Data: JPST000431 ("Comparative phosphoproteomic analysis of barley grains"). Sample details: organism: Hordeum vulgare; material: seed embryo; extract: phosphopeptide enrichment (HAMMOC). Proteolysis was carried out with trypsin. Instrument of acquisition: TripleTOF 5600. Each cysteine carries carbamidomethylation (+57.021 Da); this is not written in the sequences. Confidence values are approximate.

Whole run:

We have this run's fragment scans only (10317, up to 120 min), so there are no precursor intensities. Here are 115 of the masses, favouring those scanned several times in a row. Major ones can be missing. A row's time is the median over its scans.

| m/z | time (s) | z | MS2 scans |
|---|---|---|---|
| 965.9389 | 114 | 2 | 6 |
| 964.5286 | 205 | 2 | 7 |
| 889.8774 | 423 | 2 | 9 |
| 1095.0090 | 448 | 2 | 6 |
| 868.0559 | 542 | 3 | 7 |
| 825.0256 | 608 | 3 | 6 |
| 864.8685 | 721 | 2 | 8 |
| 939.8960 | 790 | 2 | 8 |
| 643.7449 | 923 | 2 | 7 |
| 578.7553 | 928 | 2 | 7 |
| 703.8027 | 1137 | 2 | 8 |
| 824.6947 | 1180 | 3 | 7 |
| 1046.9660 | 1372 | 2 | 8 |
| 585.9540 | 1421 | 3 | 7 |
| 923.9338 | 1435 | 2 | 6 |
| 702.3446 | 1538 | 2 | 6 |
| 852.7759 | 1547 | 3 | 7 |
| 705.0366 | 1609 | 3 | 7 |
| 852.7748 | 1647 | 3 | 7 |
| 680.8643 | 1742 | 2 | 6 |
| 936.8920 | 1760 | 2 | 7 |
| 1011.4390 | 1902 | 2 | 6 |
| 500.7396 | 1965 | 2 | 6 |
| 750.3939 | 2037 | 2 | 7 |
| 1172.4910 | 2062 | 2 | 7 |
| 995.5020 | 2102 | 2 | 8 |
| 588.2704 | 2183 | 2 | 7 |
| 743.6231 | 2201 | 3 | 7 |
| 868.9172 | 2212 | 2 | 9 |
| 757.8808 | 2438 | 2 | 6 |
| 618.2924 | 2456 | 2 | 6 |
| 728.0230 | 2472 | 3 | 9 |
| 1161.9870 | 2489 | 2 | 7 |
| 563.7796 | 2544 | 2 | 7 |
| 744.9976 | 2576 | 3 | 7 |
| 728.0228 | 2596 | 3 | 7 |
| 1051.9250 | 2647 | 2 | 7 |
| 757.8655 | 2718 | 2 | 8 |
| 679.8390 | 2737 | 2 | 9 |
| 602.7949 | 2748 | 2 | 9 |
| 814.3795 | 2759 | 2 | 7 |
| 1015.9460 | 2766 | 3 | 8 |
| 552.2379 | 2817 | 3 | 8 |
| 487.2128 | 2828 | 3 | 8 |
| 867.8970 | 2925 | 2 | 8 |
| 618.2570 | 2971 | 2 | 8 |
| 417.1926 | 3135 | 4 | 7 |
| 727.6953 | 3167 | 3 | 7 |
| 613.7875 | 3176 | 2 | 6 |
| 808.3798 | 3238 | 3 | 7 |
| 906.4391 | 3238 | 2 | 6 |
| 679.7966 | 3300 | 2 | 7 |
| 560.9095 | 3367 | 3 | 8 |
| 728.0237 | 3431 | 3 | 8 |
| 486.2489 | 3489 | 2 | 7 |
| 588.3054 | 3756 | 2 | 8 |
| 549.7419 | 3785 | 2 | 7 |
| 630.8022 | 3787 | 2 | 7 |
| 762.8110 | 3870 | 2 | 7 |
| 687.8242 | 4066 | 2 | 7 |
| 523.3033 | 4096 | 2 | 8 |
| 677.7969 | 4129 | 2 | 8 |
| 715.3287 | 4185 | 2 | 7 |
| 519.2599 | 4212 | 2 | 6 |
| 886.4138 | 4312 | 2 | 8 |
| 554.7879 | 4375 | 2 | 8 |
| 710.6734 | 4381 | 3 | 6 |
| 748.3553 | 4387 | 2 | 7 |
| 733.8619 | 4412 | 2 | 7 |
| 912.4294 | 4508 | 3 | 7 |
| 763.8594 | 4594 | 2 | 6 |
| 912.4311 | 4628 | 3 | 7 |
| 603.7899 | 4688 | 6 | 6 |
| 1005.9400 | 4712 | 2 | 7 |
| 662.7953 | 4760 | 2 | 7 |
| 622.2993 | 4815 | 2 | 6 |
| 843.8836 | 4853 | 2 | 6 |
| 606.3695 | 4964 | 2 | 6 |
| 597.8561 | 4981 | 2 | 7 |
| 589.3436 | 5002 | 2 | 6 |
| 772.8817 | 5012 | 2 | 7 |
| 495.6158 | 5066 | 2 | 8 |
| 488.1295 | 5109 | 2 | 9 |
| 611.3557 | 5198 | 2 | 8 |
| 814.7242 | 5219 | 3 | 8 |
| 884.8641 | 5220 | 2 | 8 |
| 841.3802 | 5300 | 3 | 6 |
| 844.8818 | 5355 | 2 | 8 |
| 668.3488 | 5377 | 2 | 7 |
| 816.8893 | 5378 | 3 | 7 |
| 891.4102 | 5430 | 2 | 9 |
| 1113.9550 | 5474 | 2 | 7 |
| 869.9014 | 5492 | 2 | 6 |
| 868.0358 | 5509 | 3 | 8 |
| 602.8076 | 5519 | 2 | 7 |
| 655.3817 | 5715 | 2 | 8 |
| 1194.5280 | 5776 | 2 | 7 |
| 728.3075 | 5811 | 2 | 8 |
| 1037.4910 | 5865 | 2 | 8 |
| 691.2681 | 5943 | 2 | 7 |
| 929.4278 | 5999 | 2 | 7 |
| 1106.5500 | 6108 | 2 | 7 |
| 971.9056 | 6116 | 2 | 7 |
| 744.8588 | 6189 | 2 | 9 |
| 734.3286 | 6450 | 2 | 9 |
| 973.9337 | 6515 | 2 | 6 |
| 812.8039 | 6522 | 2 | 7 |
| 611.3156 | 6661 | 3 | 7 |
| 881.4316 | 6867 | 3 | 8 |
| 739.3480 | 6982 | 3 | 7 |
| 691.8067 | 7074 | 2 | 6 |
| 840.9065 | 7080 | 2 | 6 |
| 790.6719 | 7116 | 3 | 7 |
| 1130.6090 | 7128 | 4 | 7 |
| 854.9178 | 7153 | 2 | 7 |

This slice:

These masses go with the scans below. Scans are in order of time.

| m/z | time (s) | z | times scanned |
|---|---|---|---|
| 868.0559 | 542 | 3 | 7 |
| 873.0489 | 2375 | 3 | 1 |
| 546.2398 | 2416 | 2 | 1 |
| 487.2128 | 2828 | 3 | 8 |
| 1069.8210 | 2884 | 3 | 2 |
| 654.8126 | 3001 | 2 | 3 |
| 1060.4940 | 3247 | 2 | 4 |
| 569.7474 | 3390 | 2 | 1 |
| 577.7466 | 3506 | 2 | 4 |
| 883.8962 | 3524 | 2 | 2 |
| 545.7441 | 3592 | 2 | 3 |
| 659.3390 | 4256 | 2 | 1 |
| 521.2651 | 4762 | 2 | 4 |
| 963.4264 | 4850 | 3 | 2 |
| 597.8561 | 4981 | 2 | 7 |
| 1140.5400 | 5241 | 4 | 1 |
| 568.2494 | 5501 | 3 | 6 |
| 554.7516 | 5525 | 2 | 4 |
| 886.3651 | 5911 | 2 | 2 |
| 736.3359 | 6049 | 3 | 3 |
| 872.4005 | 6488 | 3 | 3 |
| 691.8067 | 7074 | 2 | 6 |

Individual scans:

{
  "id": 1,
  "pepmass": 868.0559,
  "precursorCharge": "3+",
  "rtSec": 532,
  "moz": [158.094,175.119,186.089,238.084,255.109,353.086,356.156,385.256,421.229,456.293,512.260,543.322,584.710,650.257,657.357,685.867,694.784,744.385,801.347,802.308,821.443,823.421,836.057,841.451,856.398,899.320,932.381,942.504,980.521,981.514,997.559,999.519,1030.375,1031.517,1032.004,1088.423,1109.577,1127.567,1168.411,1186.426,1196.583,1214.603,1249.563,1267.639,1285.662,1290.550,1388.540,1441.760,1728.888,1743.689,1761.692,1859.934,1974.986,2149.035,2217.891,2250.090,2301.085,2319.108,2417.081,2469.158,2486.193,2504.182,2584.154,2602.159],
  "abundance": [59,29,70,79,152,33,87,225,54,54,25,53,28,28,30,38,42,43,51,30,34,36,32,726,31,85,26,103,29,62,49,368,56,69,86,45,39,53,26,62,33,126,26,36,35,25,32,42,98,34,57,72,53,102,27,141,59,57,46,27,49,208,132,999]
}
Candidates: {"RNASTS(ph)SDMSSLASQGTPSNSAPLR": "30%", "RNAS(ph)TSSDMSSLASQGTPSNSAPLR": "30%", "RNASTSS(ph)DMSSLASQGTPSNSAPLR": "25%", "RNAST(ph)SSDMSSLASQGTPSNSAPLR": "15%"}
Peak labels, assuming the first: 158.094 = y1-NH3, 175.119 = y1, 186.089 = internal NA, 385.256 = y3, 421.229 = y8++, 456.293 = y4, 512.260 = b5-H2O, 543.322 = y5, 650.257 = b12-H2O++, 657.357 = y6, 694.784 = b13++, 801.347 = b8-H3PO4, 841.451 = y8, 899.320 = b8, 932.381 = b9-H3PO4, 942.504 = y9, 981.514 = y10-H2O, 999.519 = y10, 1030.375 = b9, 1109.577 = y11-H2O, 1127.567 = y11, 1186.426 = b11-H2O, 1196.583 = y12-H2O, 1214.603 = y12, 1267.639 = y13-H2O, 1285.662 = y13, 1290.550 = b13-H3PO4, 1388.540 = b13, 1743.689 = b17-H2O, 1761.692 = b17, 2217.891 = b22, 2602.159 = precursor

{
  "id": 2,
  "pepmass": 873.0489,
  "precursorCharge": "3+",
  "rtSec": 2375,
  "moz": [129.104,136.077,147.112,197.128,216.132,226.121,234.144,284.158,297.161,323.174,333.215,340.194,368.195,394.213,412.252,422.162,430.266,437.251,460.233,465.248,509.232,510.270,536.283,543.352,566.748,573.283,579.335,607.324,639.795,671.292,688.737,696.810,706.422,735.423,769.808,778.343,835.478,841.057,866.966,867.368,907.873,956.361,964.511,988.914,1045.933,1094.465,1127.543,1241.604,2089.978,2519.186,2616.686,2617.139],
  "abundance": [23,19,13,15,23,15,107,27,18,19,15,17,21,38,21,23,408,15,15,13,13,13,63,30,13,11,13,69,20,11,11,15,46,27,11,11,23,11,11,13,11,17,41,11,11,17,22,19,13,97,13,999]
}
Candidates: {"PPGAAAAAKS(ph)DDEDNYEEYIPVSK": "99%"}
Peak labels: 129.104 = y1-H2O, 136.077 = Imm-Y, 147.112 = y1, 197.128 = internal PV, 216.132 = y2-H2O, 226.121 = internal PGA, 234.144 = y2, 323.174 = b4, 333.215 = y3, 368.195 = internal PGAAA, 394.213 = b5, 412.252 = y4-H2O, 430.266 = y4, 437.251 = a6, 460.233 = b11-H3PO4++, 465.248 = b6, 509.232 = b11++, 536.283 = b7, 543.352 = y5, 566.748 = b12++, 607.324 = b8, 639.795 = b14-H3PO4++, 696.810 = b15-H3PO4++, 706.422 = y6, 735.423 = b9, 778.343 = b16-H3PO4++, 867.368 = precursor-NH3+++, 956.361 = b18++, 964.511 = y8, 988.914 = b19-H3PO4++, 1094.465 = b20++, 1127.543 = y9, 1241.604 = y10, 2617.139 = precursor

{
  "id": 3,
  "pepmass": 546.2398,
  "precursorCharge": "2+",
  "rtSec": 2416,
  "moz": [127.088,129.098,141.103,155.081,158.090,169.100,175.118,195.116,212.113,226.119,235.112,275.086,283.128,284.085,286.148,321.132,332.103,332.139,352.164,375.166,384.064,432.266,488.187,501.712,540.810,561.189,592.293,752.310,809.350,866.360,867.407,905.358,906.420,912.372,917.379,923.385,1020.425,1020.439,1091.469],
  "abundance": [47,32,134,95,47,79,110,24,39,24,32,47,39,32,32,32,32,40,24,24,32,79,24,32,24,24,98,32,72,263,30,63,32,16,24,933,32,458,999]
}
Candidates: {"APGGGCCTGVR": "99%"}
Peak labels: 127.088 = internal PG-CO, 141.103 = a2, 155.081 = internal PG, 158.090 = y1-NH3, 169.100 = b2, 175.118 = y1, 226.119 = b3, 332.103 = internal GGGC, 501.712 = y10-H2O++, 592.293 = y5, 752.310 = y6, 809.350 = y7, 866.360 = y8, 905.358 = y9-H2O, 923.385 = y9, 1020.439 = y10, 1091.469 = precursor

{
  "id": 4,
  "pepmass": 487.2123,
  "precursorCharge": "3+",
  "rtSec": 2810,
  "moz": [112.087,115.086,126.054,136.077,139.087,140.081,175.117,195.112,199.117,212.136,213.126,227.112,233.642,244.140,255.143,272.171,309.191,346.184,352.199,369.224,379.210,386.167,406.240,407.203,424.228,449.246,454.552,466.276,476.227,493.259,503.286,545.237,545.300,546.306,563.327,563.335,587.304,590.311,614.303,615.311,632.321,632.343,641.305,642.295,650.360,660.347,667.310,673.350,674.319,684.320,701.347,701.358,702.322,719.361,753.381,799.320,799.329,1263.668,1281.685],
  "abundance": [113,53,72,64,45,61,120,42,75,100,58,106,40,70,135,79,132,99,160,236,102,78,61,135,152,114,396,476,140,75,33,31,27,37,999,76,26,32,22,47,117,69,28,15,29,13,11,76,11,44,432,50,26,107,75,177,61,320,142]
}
Candidates: {"RSYS(ph)RS(ph)PPPPR": "98%"}
Peak labels: 112.087 = Imm-R-NH3, 136.077 = Imm-Y, 175.117 = y1, 195.112 = internal PP, 227.112 = b2-NH3, 233.642 = y4++, 244.140 = b2, 255.143 = y2-NH3, 272.171 = y2, 352.199 = y3-NH3, 369.224 = y3, 379.210 = a3, 407.203 = b3, 449.246 = y4-NH3, 454.552 = precursor-H3PO4+++, 466.276 = y4, 476.227 = b4-H3PO4, 546.306 = y5-NH3, 563.327 = y5, 632.321 = b5-H3PO4, 799.329 = b6-H3PO4

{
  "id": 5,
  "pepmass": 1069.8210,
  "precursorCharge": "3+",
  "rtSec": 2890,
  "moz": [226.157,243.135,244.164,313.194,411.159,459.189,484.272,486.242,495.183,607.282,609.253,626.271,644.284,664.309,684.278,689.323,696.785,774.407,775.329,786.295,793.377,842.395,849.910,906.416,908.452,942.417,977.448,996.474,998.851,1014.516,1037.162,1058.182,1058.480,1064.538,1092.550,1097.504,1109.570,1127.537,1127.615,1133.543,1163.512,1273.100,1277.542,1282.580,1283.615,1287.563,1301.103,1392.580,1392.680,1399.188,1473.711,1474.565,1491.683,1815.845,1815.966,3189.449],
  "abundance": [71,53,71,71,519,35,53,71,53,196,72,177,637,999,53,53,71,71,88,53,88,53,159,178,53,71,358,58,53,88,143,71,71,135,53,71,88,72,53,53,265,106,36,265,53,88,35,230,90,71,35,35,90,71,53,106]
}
Candidates: {"LEQDGTPTTAICSGATLVDNGEANQGPVS(ph)PK": "99%"}
Peak labels: 243.135 = b2, 244.164 = y2, 411.159 = y3, 484.272 = internal PTTAI, 607.282 = y5, 626.271 = b6-H2O, 644.284 = b6, 664.309 = y6, 696.785 = y13++, 775.329 = y7-NH3, 842.395 = b8, 906.416 = y8, 977.448 = y9, 996.474 = b10-H2O, 1037.162 = precursor-H3PO4+++, 1097.504 = y21++, 1127.537 = b11, 1163.512 = y11, 1277.542 = y12, 1282.580 = y25++, 1287.563 = b12, 1392.580 = y13, 1815.845 = b18

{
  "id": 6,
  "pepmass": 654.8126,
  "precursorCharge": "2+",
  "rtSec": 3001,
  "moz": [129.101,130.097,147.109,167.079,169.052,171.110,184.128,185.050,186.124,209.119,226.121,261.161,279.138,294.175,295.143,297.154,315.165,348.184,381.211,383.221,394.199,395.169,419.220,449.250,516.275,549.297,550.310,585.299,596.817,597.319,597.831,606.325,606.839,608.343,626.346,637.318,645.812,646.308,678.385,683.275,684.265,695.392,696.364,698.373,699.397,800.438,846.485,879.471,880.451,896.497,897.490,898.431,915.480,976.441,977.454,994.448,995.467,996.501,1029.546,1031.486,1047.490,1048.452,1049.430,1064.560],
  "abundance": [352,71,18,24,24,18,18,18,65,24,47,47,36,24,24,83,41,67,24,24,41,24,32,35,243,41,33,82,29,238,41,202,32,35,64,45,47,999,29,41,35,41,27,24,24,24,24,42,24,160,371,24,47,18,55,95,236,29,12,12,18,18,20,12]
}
Candidates: {"EGKPTIS(ph)PASNK": "99%"}
Peak labels: 129.101 = y1-H2O, 147.109 = y1, 186.124 = internal GK, 261.161 = y2, 297.154 = b3-H2O, 315.165 = b3, 348.184 = y3, 394.199 = b4-H2O, 419.220 = y4, 516.275 = y5, 585.299 = y6-H3PO4, 608.343 = b6-H2O, 626.346 = b6, 645.812 = precursor-H2O++, 646.308 = precursor-NH3++, 683.275 = y6, 698.373 = y7-H3PO4, 896.497 = y9-H3PO4, 976.441 = y9-H2O, 994.448 = y9, 1048.452 = b10

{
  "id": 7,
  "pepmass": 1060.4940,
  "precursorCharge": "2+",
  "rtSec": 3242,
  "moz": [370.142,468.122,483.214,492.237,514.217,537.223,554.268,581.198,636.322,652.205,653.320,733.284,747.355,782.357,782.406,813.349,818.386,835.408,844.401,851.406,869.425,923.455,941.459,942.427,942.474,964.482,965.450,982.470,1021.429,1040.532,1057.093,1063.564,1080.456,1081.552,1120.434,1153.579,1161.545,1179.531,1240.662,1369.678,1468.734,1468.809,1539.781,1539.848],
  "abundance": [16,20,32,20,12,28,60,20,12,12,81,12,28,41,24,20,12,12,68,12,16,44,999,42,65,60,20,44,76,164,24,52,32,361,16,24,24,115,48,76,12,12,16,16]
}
Candidates: {"S(ph)ENGLAVESIVPPPASSEEK": "99%"}
Peak labels: 370.142 = b4-H3PO4, 468.122 = b4, 483.214 = b5-H3PO4, 492.237 = y4, 581.198 = b5, 653.320 = b7-H3PO4, 733.284 = b7-H2O, 747.355 = y7, 782.357 = b8-H3PO4, 844.401 = y8, 923.455 = y9-H2O, 941.459 = y9, 982.470 = b10-H3PO4, 1040.532 = y10, 1080.456 = b10, 1081.552 = b11-H3PO4, 1179.531 = b11, 1240.662 = y12, 1369.678 = y13, 1468.734 = y14, 1539.781 = y15

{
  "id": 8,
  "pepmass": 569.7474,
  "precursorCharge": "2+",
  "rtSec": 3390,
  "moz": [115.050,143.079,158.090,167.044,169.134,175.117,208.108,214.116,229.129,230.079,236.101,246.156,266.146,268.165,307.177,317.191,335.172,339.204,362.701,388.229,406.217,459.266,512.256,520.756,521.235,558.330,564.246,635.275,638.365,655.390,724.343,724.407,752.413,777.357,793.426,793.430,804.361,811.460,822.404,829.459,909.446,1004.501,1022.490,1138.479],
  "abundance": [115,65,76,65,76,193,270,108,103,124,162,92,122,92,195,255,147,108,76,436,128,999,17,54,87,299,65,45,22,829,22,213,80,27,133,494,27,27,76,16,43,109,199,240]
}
Candidates: {"GGDSS(ph)PVAAAAR": "98%"}
Peak labels: 115.050 = b2, 143.079 = internal AA, 158.090 = y1-NH3, 175.117 = y1, 214.116 = internal AAA, 229.129 = y2-NH3, 230.079 = b3, 246.156 = y2, 268.165 = internal PVA, 317.191 = y3, 339.204 = internal PVAA, 388.229 = y4, 406.217 = y9-H3PO4++, 459.266 = y5, 520.756 = precursor-H3PO4++, 558.330 = y6, 638.365 = y7-NH3, 655.390 = y7, 724.407 = y8-H3PO4, 804.361 = y8-H2O, 1138.479 = precursor

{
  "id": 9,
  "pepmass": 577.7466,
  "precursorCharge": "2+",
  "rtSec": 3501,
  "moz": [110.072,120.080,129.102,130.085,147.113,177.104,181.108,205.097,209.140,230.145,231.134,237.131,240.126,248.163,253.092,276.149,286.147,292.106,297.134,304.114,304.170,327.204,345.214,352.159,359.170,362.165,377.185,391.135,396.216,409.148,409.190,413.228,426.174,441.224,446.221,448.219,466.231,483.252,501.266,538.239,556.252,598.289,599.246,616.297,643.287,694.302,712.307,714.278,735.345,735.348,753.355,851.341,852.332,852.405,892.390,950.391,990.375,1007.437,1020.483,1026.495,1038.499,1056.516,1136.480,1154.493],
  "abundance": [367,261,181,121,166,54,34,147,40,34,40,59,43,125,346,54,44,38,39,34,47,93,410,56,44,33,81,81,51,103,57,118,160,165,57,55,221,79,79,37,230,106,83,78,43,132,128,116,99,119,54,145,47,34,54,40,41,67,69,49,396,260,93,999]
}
Candidates: {"FGVHDSS(ph)PTK": "98%"}
Peak labels: 110.072 = Imm-H, 120.080 = Imm-F, 129.102 = y1-H2O, 130.085 = y1-NH3, 147.113 = y1, 177.104 = a2, 205.097 = b2, 231.134 = y2-NH3, 248.163 = y2, 253.092 = internal HD, 304.170 = b3, 327.204 = y3-H2O, 345.214 = y3, 377.185 = y7-H3PO4++, 413.228 = a4, 426.174 = y7++, 441.224 = b4, 501.266 = y5-H3PO4, 538.239 = b5-H2O, 556.252 = b5, 599.246 = y5, 616.297 = y6-H3PO4, 643.287 = b6, 712.307 = b7-H3PO4, 714.278 = y6, 753.355 = y7-H3PO4, 851.341 = y7, 852.405 = y8-H3PO4, 950.391 = y8, 990.375 = b9-H2O, 1007.437 = y9, 1154.493 = precursor

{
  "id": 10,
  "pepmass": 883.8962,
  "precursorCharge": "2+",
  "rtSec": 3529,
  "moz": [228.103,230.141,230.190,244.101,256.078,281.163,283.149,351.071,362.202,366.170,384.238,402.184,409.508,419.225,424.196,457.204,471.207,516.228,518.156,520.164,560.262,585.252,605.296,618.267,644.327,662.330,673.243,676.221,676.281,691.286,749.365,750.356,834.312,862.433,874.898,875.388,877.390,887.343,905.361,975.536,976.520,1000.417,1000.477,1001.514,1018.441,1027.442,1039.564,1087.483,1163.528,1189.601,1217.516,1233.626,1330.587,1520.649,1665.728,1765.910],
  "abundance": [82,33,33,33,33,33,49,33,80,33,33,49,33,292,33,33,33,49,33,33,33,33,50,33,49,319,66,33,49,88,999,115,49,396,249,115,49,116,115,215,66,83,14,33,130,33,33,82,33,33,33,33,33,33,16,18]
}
Candidates: unknown

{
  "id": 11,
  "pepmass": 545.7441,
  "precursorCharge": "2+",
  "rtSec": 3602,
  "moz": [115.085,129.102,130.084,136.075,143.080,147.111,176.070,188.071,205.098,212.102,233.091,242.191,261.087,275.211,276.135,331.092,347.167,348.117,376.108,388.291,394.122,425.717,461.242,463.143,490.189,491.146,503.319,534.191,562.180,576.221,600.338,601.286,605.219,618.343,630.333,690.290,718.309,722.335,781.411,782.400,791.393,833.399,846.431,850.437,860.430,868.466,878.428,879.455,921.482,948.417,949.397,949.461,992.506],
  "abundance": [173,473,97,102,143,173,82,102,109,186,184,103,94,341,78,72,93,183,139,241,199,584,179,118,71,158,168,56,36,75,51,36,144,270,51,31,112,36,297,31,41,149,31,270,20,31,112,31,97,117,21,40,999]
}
Candidates: {"AAS(ph)YDDIKK": "99%"}
Peak labels: 115.085 = a2, 129.102 = y1-H2O, 130.084 = y1-NH3, 136.075 = Imm-Y, 143.080 = b2, 147.111 = y1, 212.102 = b3-H3PO4, 275.211 = y2, 388.291 = y3, 394.122 = internal YDD, 425.717 = y7-H3PO4++, 461.242 = y8-H3PO4++, 490.189 = b5-H3PO4, 503.319 = y4, 600.338 = y5-H2O, 605.219 = b6-H3PO4, 618.343 = y5, 718.309 = b7-H3PO4, 781.411 = y6, 850.437 = y7-H3PO4, 921.482 = y8-H3PO4, 948.417 = y7

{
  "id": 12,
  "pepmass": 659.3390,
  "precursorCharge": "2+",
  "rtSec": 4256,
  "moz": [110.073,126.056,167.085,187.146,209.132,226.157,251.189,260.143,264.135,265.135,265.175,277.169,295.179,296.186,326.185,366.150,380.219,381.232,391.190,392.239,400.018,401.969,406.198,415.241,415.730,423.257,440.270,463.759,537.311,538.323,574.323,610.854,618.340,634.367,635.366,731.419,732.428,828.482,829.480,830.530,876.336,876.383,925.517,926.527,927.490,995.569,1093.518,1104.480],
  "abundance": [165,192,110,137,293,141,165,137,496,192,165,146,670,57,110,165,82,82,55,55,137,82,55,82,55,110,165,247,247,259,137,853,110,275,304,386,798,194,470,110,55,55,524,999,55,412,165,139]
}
Candidates: {"KPS(ph)PPPPPPPAR": "99%"}
Peak labels: 209.132 = b2-NH3, 226.157 = b2, 295.179 = b3-H3PO4, 326.185 = y3-NH3, 391.190 = b7++, 440.270 = y4, 537.311 = y5, 634.367 = y6, 731.419 = y7, 828.482 = y8, 925.517 = y9

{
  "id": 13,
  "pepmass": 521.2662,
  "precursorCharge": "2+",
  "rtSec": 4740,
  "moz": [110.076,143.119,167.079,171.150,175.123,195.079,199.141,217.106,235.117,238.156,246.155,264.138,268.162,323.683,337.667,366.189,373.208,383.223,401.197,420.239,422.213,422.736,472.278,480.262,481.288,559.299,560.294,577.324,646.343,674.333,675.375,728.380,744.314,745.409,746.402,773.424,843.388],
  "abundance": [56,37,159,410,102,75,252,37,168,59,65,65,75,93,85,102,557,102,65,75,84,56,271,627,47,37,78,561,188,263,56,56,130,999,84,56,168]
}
Candidates: {"VVVS(ph)PPHAR": "99%"}
Peak labels: 171.150 = a2, 199.141 = b2, 235.117 = internal PH, 246.155 = y2, 366.189 = y3-NH3, 373.208 = y7-H3PO4++, 422.736 = y8-H3PO4++, 472.278 = precursor-H3PO4++, 480.262 = y4, 560.294 = y5-NH3, 577.324 = y5, 646.343 = y6-H3PO4, 744.314 = y6, 745.409 = y7-H3PO4, 843.388 = y7

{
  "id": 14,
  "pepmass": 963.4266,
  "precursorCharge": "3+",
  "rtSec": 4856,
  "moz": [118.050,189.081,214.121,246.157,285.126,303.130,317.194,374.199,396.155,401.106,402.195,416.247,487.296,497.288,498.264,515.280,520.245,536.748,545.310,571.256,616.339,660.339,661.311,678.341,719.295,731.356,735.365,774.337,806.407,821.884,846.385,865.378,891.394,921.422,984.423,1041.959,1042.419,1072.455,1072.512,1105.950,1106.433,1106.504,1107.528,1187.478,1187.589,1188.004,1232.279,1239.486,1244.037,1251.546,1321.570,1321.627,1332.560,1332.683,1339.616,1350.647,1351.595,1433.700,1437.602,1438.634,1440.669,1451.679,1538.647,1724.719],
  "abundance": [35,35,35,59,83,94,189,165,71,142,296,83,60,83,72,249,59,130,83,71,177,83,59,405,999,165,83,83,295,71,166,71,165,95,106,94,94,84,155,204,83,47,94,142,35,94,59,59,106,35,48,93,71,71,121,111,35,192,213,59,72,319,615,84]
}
Candidates: {"STNVLYGADWGSVTPTS(ph)PEDDAEVAAR": "99%"}
Peak labels: 246.157 = y2, 303.130 = b3, 317.194 = y3, 402.195 = b4, 498.264 = b5-NH3, 515.280 = b5, 536.748 = y10++, 545.310 = y5, 571.256 = y11-H3PO4++, 616.339 = y6, 660.339 = b6-H2O, 661.311 = b6-NH3, 678.341 = b6, 719.295 = y13++, 731.356 = y7, 735.365 = b7, 806.407 = b8, 846.385 = y8, 891.394 = y17++, 921.422 = b9, 984.423 = y18++, 1072.512 = y10, 1105.950 = y21++, 1107.528 = b10, 1187.478 = y22++, 1239.486 = y11, 1244.037 = y23++, 1251.546 = b12, 1339.616 = y13-H3PO4, 1350.647 = b13, 1437.602 = y13, 1440.669 = y14-H3PO4, 1451.679 = b14, 1538.647 = y14, 1724.719 = y16

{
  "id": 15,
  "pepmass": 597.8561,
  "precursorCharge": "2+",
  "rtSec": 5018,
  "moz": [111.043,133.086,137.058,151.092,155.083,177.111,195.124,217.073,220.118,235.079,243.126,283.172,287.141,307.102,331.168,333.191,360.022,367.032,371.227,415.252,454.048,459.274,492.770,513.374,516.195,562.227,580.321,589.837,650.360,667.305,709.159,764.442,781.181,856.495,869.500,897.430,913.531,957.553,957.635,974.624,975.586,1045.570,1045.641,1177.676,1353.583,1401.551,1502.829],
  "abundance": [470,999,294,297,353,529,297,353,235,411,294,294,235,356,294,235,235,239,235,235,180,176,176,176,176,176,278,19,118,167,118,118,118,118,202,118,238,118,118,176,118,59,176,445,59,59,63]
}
Candidates: unknown

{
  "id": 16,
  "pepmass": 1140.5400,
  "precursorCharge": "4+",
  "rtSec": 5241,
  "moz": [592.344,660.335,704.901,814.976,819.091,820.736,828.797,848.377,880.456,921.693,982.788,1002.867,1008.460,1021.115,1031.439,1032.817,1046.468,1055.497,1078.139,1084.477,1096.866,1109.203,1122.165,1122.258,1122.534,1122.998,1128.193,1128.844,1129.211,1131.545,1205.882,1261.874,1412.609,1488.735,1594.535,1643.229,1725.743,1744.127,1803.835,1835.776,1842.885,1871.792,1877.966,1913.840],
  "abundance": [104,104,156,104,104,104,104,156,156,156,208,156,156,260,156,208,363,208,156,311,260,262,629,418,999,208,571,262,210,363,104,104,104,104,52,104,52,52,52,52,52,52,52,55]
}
Candidates: no peptide assigned

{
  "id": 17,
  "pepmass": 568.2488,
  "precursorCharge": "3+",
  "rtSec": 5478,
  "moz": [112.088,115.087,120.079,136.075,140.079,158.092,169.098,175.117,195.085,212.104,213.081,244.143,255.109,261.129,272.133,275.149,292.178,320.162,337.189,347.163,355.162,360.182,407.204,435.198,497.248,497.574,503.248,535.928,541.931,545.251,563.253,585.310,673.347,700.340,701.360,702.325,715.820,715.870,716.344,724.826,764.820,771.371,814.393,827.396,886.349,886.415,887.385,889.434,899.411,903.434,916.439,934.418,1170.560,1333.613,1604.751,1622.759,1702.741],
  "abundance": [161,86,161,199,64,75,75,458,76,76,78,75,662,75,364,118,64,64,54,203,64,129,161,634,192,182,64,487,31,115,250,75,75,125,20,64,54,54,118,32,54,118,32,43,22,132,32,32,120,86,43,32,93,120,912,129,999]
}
Candidates: {"DRYPPAADRFS(ph)GDR": "99%"}
Peak labels: 120.079 = Imm-F, 136.075 = Imm-Y, 158.092 = y1-NH3, 169.098 = internal PA, 175.117 = y1, 244.143 = a2, 255.109 = b2-NH3, 272.133 = b2, 347.163 = y3, 355.162 = internal PAAD, 360.182 = y6-H3PO4++, 407.204 = a3, 435.198 = b3, 563.253 = y5-H3PO4, 700.340 = b6, 715.820 = b13-H3PO4++, 764.820 = b13++, 771.371 = b7, 886.415 = b8, 1170.560 = y11-H3PO4, 1333.613 = y12-H3PO4

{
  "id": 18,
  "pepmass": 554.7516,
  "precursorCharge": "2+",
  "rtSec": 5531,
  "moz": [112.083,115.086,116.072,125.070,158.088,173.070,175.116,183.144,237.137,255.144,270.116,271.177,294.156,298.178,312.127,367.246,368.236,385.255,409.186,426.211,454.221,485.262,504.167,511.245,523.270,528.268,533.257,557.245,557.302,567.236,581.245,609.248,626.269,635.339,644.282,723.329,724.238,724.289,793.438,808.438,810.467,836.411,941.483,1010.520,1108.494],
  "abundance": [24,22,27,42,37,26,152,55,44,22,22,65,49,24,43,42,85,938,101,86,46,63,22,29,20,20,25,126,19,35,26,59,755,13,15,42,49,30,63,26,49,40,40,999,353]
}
Candidates: {"S(ph)MPRGDPLR": "99%"}
Peak labels: 158.088 = y1-NH3, 175.116 = y1, 271.177 = y2-NH3, 368.236 = y3-NH3, 385.255 = y3, 454.221 = b4-H3PO4, 511.245 = b5-H3PO4, 557.302 = y5, 626.269 = b6-H3PO4, 723.329 = b7-H3PO4, 724.238 = b6, 793.438 = y7-NH3, 810.467 = y7, 836.411 = b8-H3PO4, 941.483 = y8, 1108.494 = precursor

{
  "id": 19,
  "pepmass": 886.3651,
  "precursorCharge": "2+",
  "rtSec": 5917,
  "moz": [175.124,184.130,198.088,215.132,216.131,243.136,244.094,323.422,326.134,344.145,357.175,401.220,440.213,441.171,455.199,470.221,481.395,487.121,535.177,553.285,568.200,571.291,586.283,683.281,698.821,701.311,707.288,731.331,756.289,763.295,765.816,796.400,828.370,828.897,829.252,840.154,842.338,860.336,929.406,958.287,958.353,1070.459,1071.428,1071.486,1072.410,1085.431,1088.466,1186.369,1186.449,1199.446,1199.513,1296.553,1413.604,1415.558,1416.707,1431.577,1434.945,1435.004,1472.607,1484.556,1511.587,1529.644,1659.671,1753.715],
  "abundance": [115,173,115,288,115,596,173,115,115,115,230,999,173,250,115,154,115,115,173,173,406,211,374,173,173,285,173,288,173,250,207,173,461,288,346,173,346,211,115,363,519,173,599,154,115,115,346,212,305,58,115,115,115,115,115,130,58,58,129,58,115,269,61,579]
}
Candidates: {"IEGGTQDLECTS(ph)PER": "80%", "IEGGTQDLECT(ph)SPER": "10%"}
Peak labels, assuming the first: 243.136 = b2, 244.094 = internal EGG, 357.175 = b4, 401.220 = y3, 440.213 = b5-H2O, 571.291 = y5-H3PO4, 586.283 = b6, 701.311 = b7, 756.289 = y13-H2O++, 1071.428 = y8, 1088.466 = y9-H3PO4, 1186.449 = y9, 1415.558 = y11, 1511.587 = y13-H2O

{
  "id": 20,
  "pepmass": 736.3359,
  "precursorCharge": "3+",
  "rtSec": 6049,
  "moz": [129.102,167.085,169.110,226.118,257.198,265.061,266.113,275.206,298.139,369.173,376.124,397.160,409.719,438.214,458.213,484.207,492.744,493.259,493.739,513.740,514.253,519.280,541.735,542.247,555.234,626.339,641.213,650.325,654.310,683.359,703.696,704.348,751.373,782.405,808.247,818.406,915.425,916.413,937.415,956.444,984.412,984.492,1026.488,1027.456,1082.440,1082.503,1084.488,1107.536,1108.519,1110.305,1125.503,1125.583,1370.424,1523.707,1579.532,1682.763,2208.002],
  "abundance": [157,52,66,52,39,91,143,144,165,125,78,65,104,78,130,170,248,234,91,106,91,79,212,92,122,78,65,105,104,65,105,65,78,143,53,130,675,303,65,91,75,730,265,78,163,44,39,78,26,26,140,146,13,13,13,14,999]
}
Candidates: {"EDVKPAEADAVPS(ph)PAMEDKK": "90%"}
Peak labels: 129.102 = y1-H2O, 257.198 = y2-H2O, 275.206 = y2, 298.139 = internal PAE, 484.207 = y8-H2O++, 492.744 = y9-H3PO4++, 513.740 = b10++, 519.280 = y4, 541.735 = y9++, 650.325 = y5, 751.373 = b7-H2O, 818.406 = y7, 937.415 = b9-H2O, 984.492 = y9-H3PO4, 1026.488 = b10, 1082.440 = y9, 1107.536 = b11-H2O, 1108.519 = b11-NH3

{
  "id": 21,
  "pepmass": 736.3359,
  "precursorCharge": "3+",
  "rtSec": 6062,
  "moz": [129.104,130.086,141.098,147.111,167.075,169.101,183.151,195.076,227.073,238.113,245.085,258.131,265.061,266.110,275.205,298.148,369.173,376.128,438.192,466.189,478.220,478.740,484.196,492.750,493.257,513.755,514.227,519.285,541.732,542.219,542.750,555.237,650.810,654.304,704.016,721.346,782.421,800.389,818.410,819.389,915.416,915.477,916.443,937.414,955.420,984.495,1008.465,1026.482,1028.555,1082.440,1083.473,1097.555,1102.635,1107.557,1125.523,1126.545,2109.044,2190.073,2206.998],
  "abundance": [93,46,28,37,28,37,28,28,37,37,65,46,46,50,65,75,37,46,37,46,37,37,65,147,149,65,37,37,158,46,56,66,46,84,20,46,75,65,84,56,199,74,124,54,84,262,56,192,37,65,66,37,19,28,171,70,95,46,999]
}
The same precursor as scan 20 and at about the same time. Recurring here: that scan's b10, y2, y4, y7, y9 and y9++.
Candidates: {"EDVKPAEADAVPS(ph)PAMEDKK": "90%"}
Peak labels: 130.086 = y1-NH3, 147.111 = y1, 275.205 = y2, 369.173 = internal PAEA, 478.220 = b9++, 484.196 = y8-H2O++, 492.750 = y9-H3PO4++, 519.285 = y4, 541.732 = y9++, 555.237 = internal PAEADA, 721.346 = y6, 800.389 = y7-H2O, 818.410 = y7, 819.389 = y16-H3PO4++, 937.414 = b9-H2O, 955.420 = b9, 984.495 = y9-H3PO4, 1008.465 = b10-H2O, 1026.482 = b10, 1082.440 = y9, 1125.523 = b11

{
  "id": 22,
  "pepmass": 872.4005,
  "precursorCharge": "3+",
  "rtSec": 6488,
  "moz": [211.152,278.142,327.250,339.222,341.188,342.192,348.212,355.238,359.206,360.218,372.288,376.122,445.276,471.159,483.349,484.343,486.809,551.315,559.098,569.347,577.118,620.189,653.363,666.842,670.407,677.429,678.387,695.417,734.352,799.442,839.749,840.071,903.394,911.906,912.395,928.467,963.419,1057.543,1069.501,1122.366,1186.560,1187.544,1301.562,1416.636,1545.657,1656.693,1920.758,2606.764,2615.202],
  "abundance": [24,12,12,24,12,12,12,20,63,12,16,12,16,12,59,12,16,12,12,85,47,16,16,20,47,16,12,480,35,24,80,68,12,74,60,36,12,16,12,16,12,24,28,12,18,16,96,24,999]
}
Candidates: {"RVVKPDPPT(ph)EDDEEEETPLPSR": "99%"}
Peak labels: 327.250 = a3, 341.188 = y3-H2O, 348.212 = b6++, 355.238 = b3, 359.206 = y3, 483.349 = b4, 551.315 = b10-H3PO4++, 569.347 = y5, 653.363 = y6-NH3, 678.387 = b6-NH3, 695.417 = b6, 799.442 = y7, 839.749 = precursor-H3PO4+++, 911.906 = y16-H3PO4++, 928.467 = y8, 1186.560 = y10, 1301.562 = y11, 1416.636 = y12, 1545.657 = y13, 1920.758 = y16, 2615.202 = precursor

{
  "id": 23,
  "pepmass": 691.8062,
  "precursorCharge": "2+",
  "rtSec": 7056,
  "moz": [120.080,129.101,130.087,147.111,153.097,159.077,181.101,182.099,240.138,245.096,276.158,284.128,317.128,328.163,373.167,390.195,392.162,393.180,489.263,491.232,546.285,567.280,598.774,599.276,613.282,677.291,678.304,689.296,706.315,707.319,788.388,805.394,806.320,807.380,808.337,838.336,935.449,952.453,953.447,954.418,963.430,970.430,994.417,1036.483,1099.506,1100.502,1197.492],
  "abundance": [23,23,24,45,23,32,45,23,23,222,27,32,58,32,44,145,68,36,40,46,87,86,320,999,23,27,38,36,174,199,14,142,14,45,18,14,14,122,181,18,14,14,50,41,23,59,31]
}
Candidates: {"DAPM(ox)FVCGVNEK": "99%"}
Peak labels: 120.080 = Imm-F, 129.101 = y1-H2O, 130.087 = y1-NH3, 147.111 = y1, 159.077 = a2, 276.158 = y2, 284.128 = b3, 317.128 = internal VCG, 373.167 = y3-NH3, 390.195 = y3, 392.162 = internal PM(ox)F, 489.263 = y4, 491.232 = internal PM(ox)FV, 546.285 = y5, 598.774 = y10++, 677.291 = b6, 689.296 = y6-NH3, 706.315 = y6, 805.394 = y7, 952.453 = y8, 1099.506 = y9

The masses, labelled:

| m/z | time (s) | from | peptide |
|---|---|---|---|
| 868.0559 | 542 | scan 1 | RNASTS(ph)SDMSSLASQGTPSNSAPLR (site uncertain) |
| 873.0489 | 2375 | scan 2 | PPGAAAAAKS(ph)DDEDNYEEYIPVSK |
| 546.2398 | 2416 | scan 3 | APGGGCCTGVR |
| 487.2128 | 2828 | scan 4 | RSYS(ph)RS(ph)PPPPR |
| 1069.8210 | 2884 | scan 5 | LEQDGTPTTAICSGATLVDNGEANQGPVS(ph)PK |
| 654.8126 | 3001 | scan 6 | EGKPTIS(ph)PASNK |
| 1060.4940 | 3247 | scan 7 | S(ph)ENGLAVESIVPPPASSEEK |
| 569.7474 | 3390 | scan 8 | GGDSS(ph)PVAAAAR |
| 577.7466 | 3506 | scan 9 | FGVHDSS(ph)PTK |
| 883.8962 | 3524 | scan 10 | no label |
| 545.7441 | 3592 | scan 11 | AAS(ph)YDDIKK |
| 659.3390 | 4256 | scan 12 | KPS(ph)PPPPPPPAR |
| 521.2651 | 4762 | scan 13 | VVVS(ph)PPHAR |
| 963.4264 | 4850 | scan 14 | STNVLYGADWGSVTPTS(ph)PEDDAEVAAR |
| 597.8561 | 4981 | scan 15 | no label |
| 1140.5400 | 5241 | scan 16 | no label |
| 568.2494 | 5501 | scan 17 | DRYPPAADRFS(ph)GDR |
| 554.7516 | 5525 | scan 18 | S(ph)MPRGDPLR |
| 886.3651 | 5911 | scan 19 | IEGGTQDLECTS(ph)PER (site uncertain) |
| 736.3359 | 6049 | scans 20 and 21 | EDVKPAEADAVPS(ph)PAMEDKK |
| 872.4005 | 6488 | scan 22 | RVVKPDPPT(ph)EDDEEEETPLPSR |
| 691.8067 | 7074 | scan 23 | DAPM(ox)FVCGVNEK |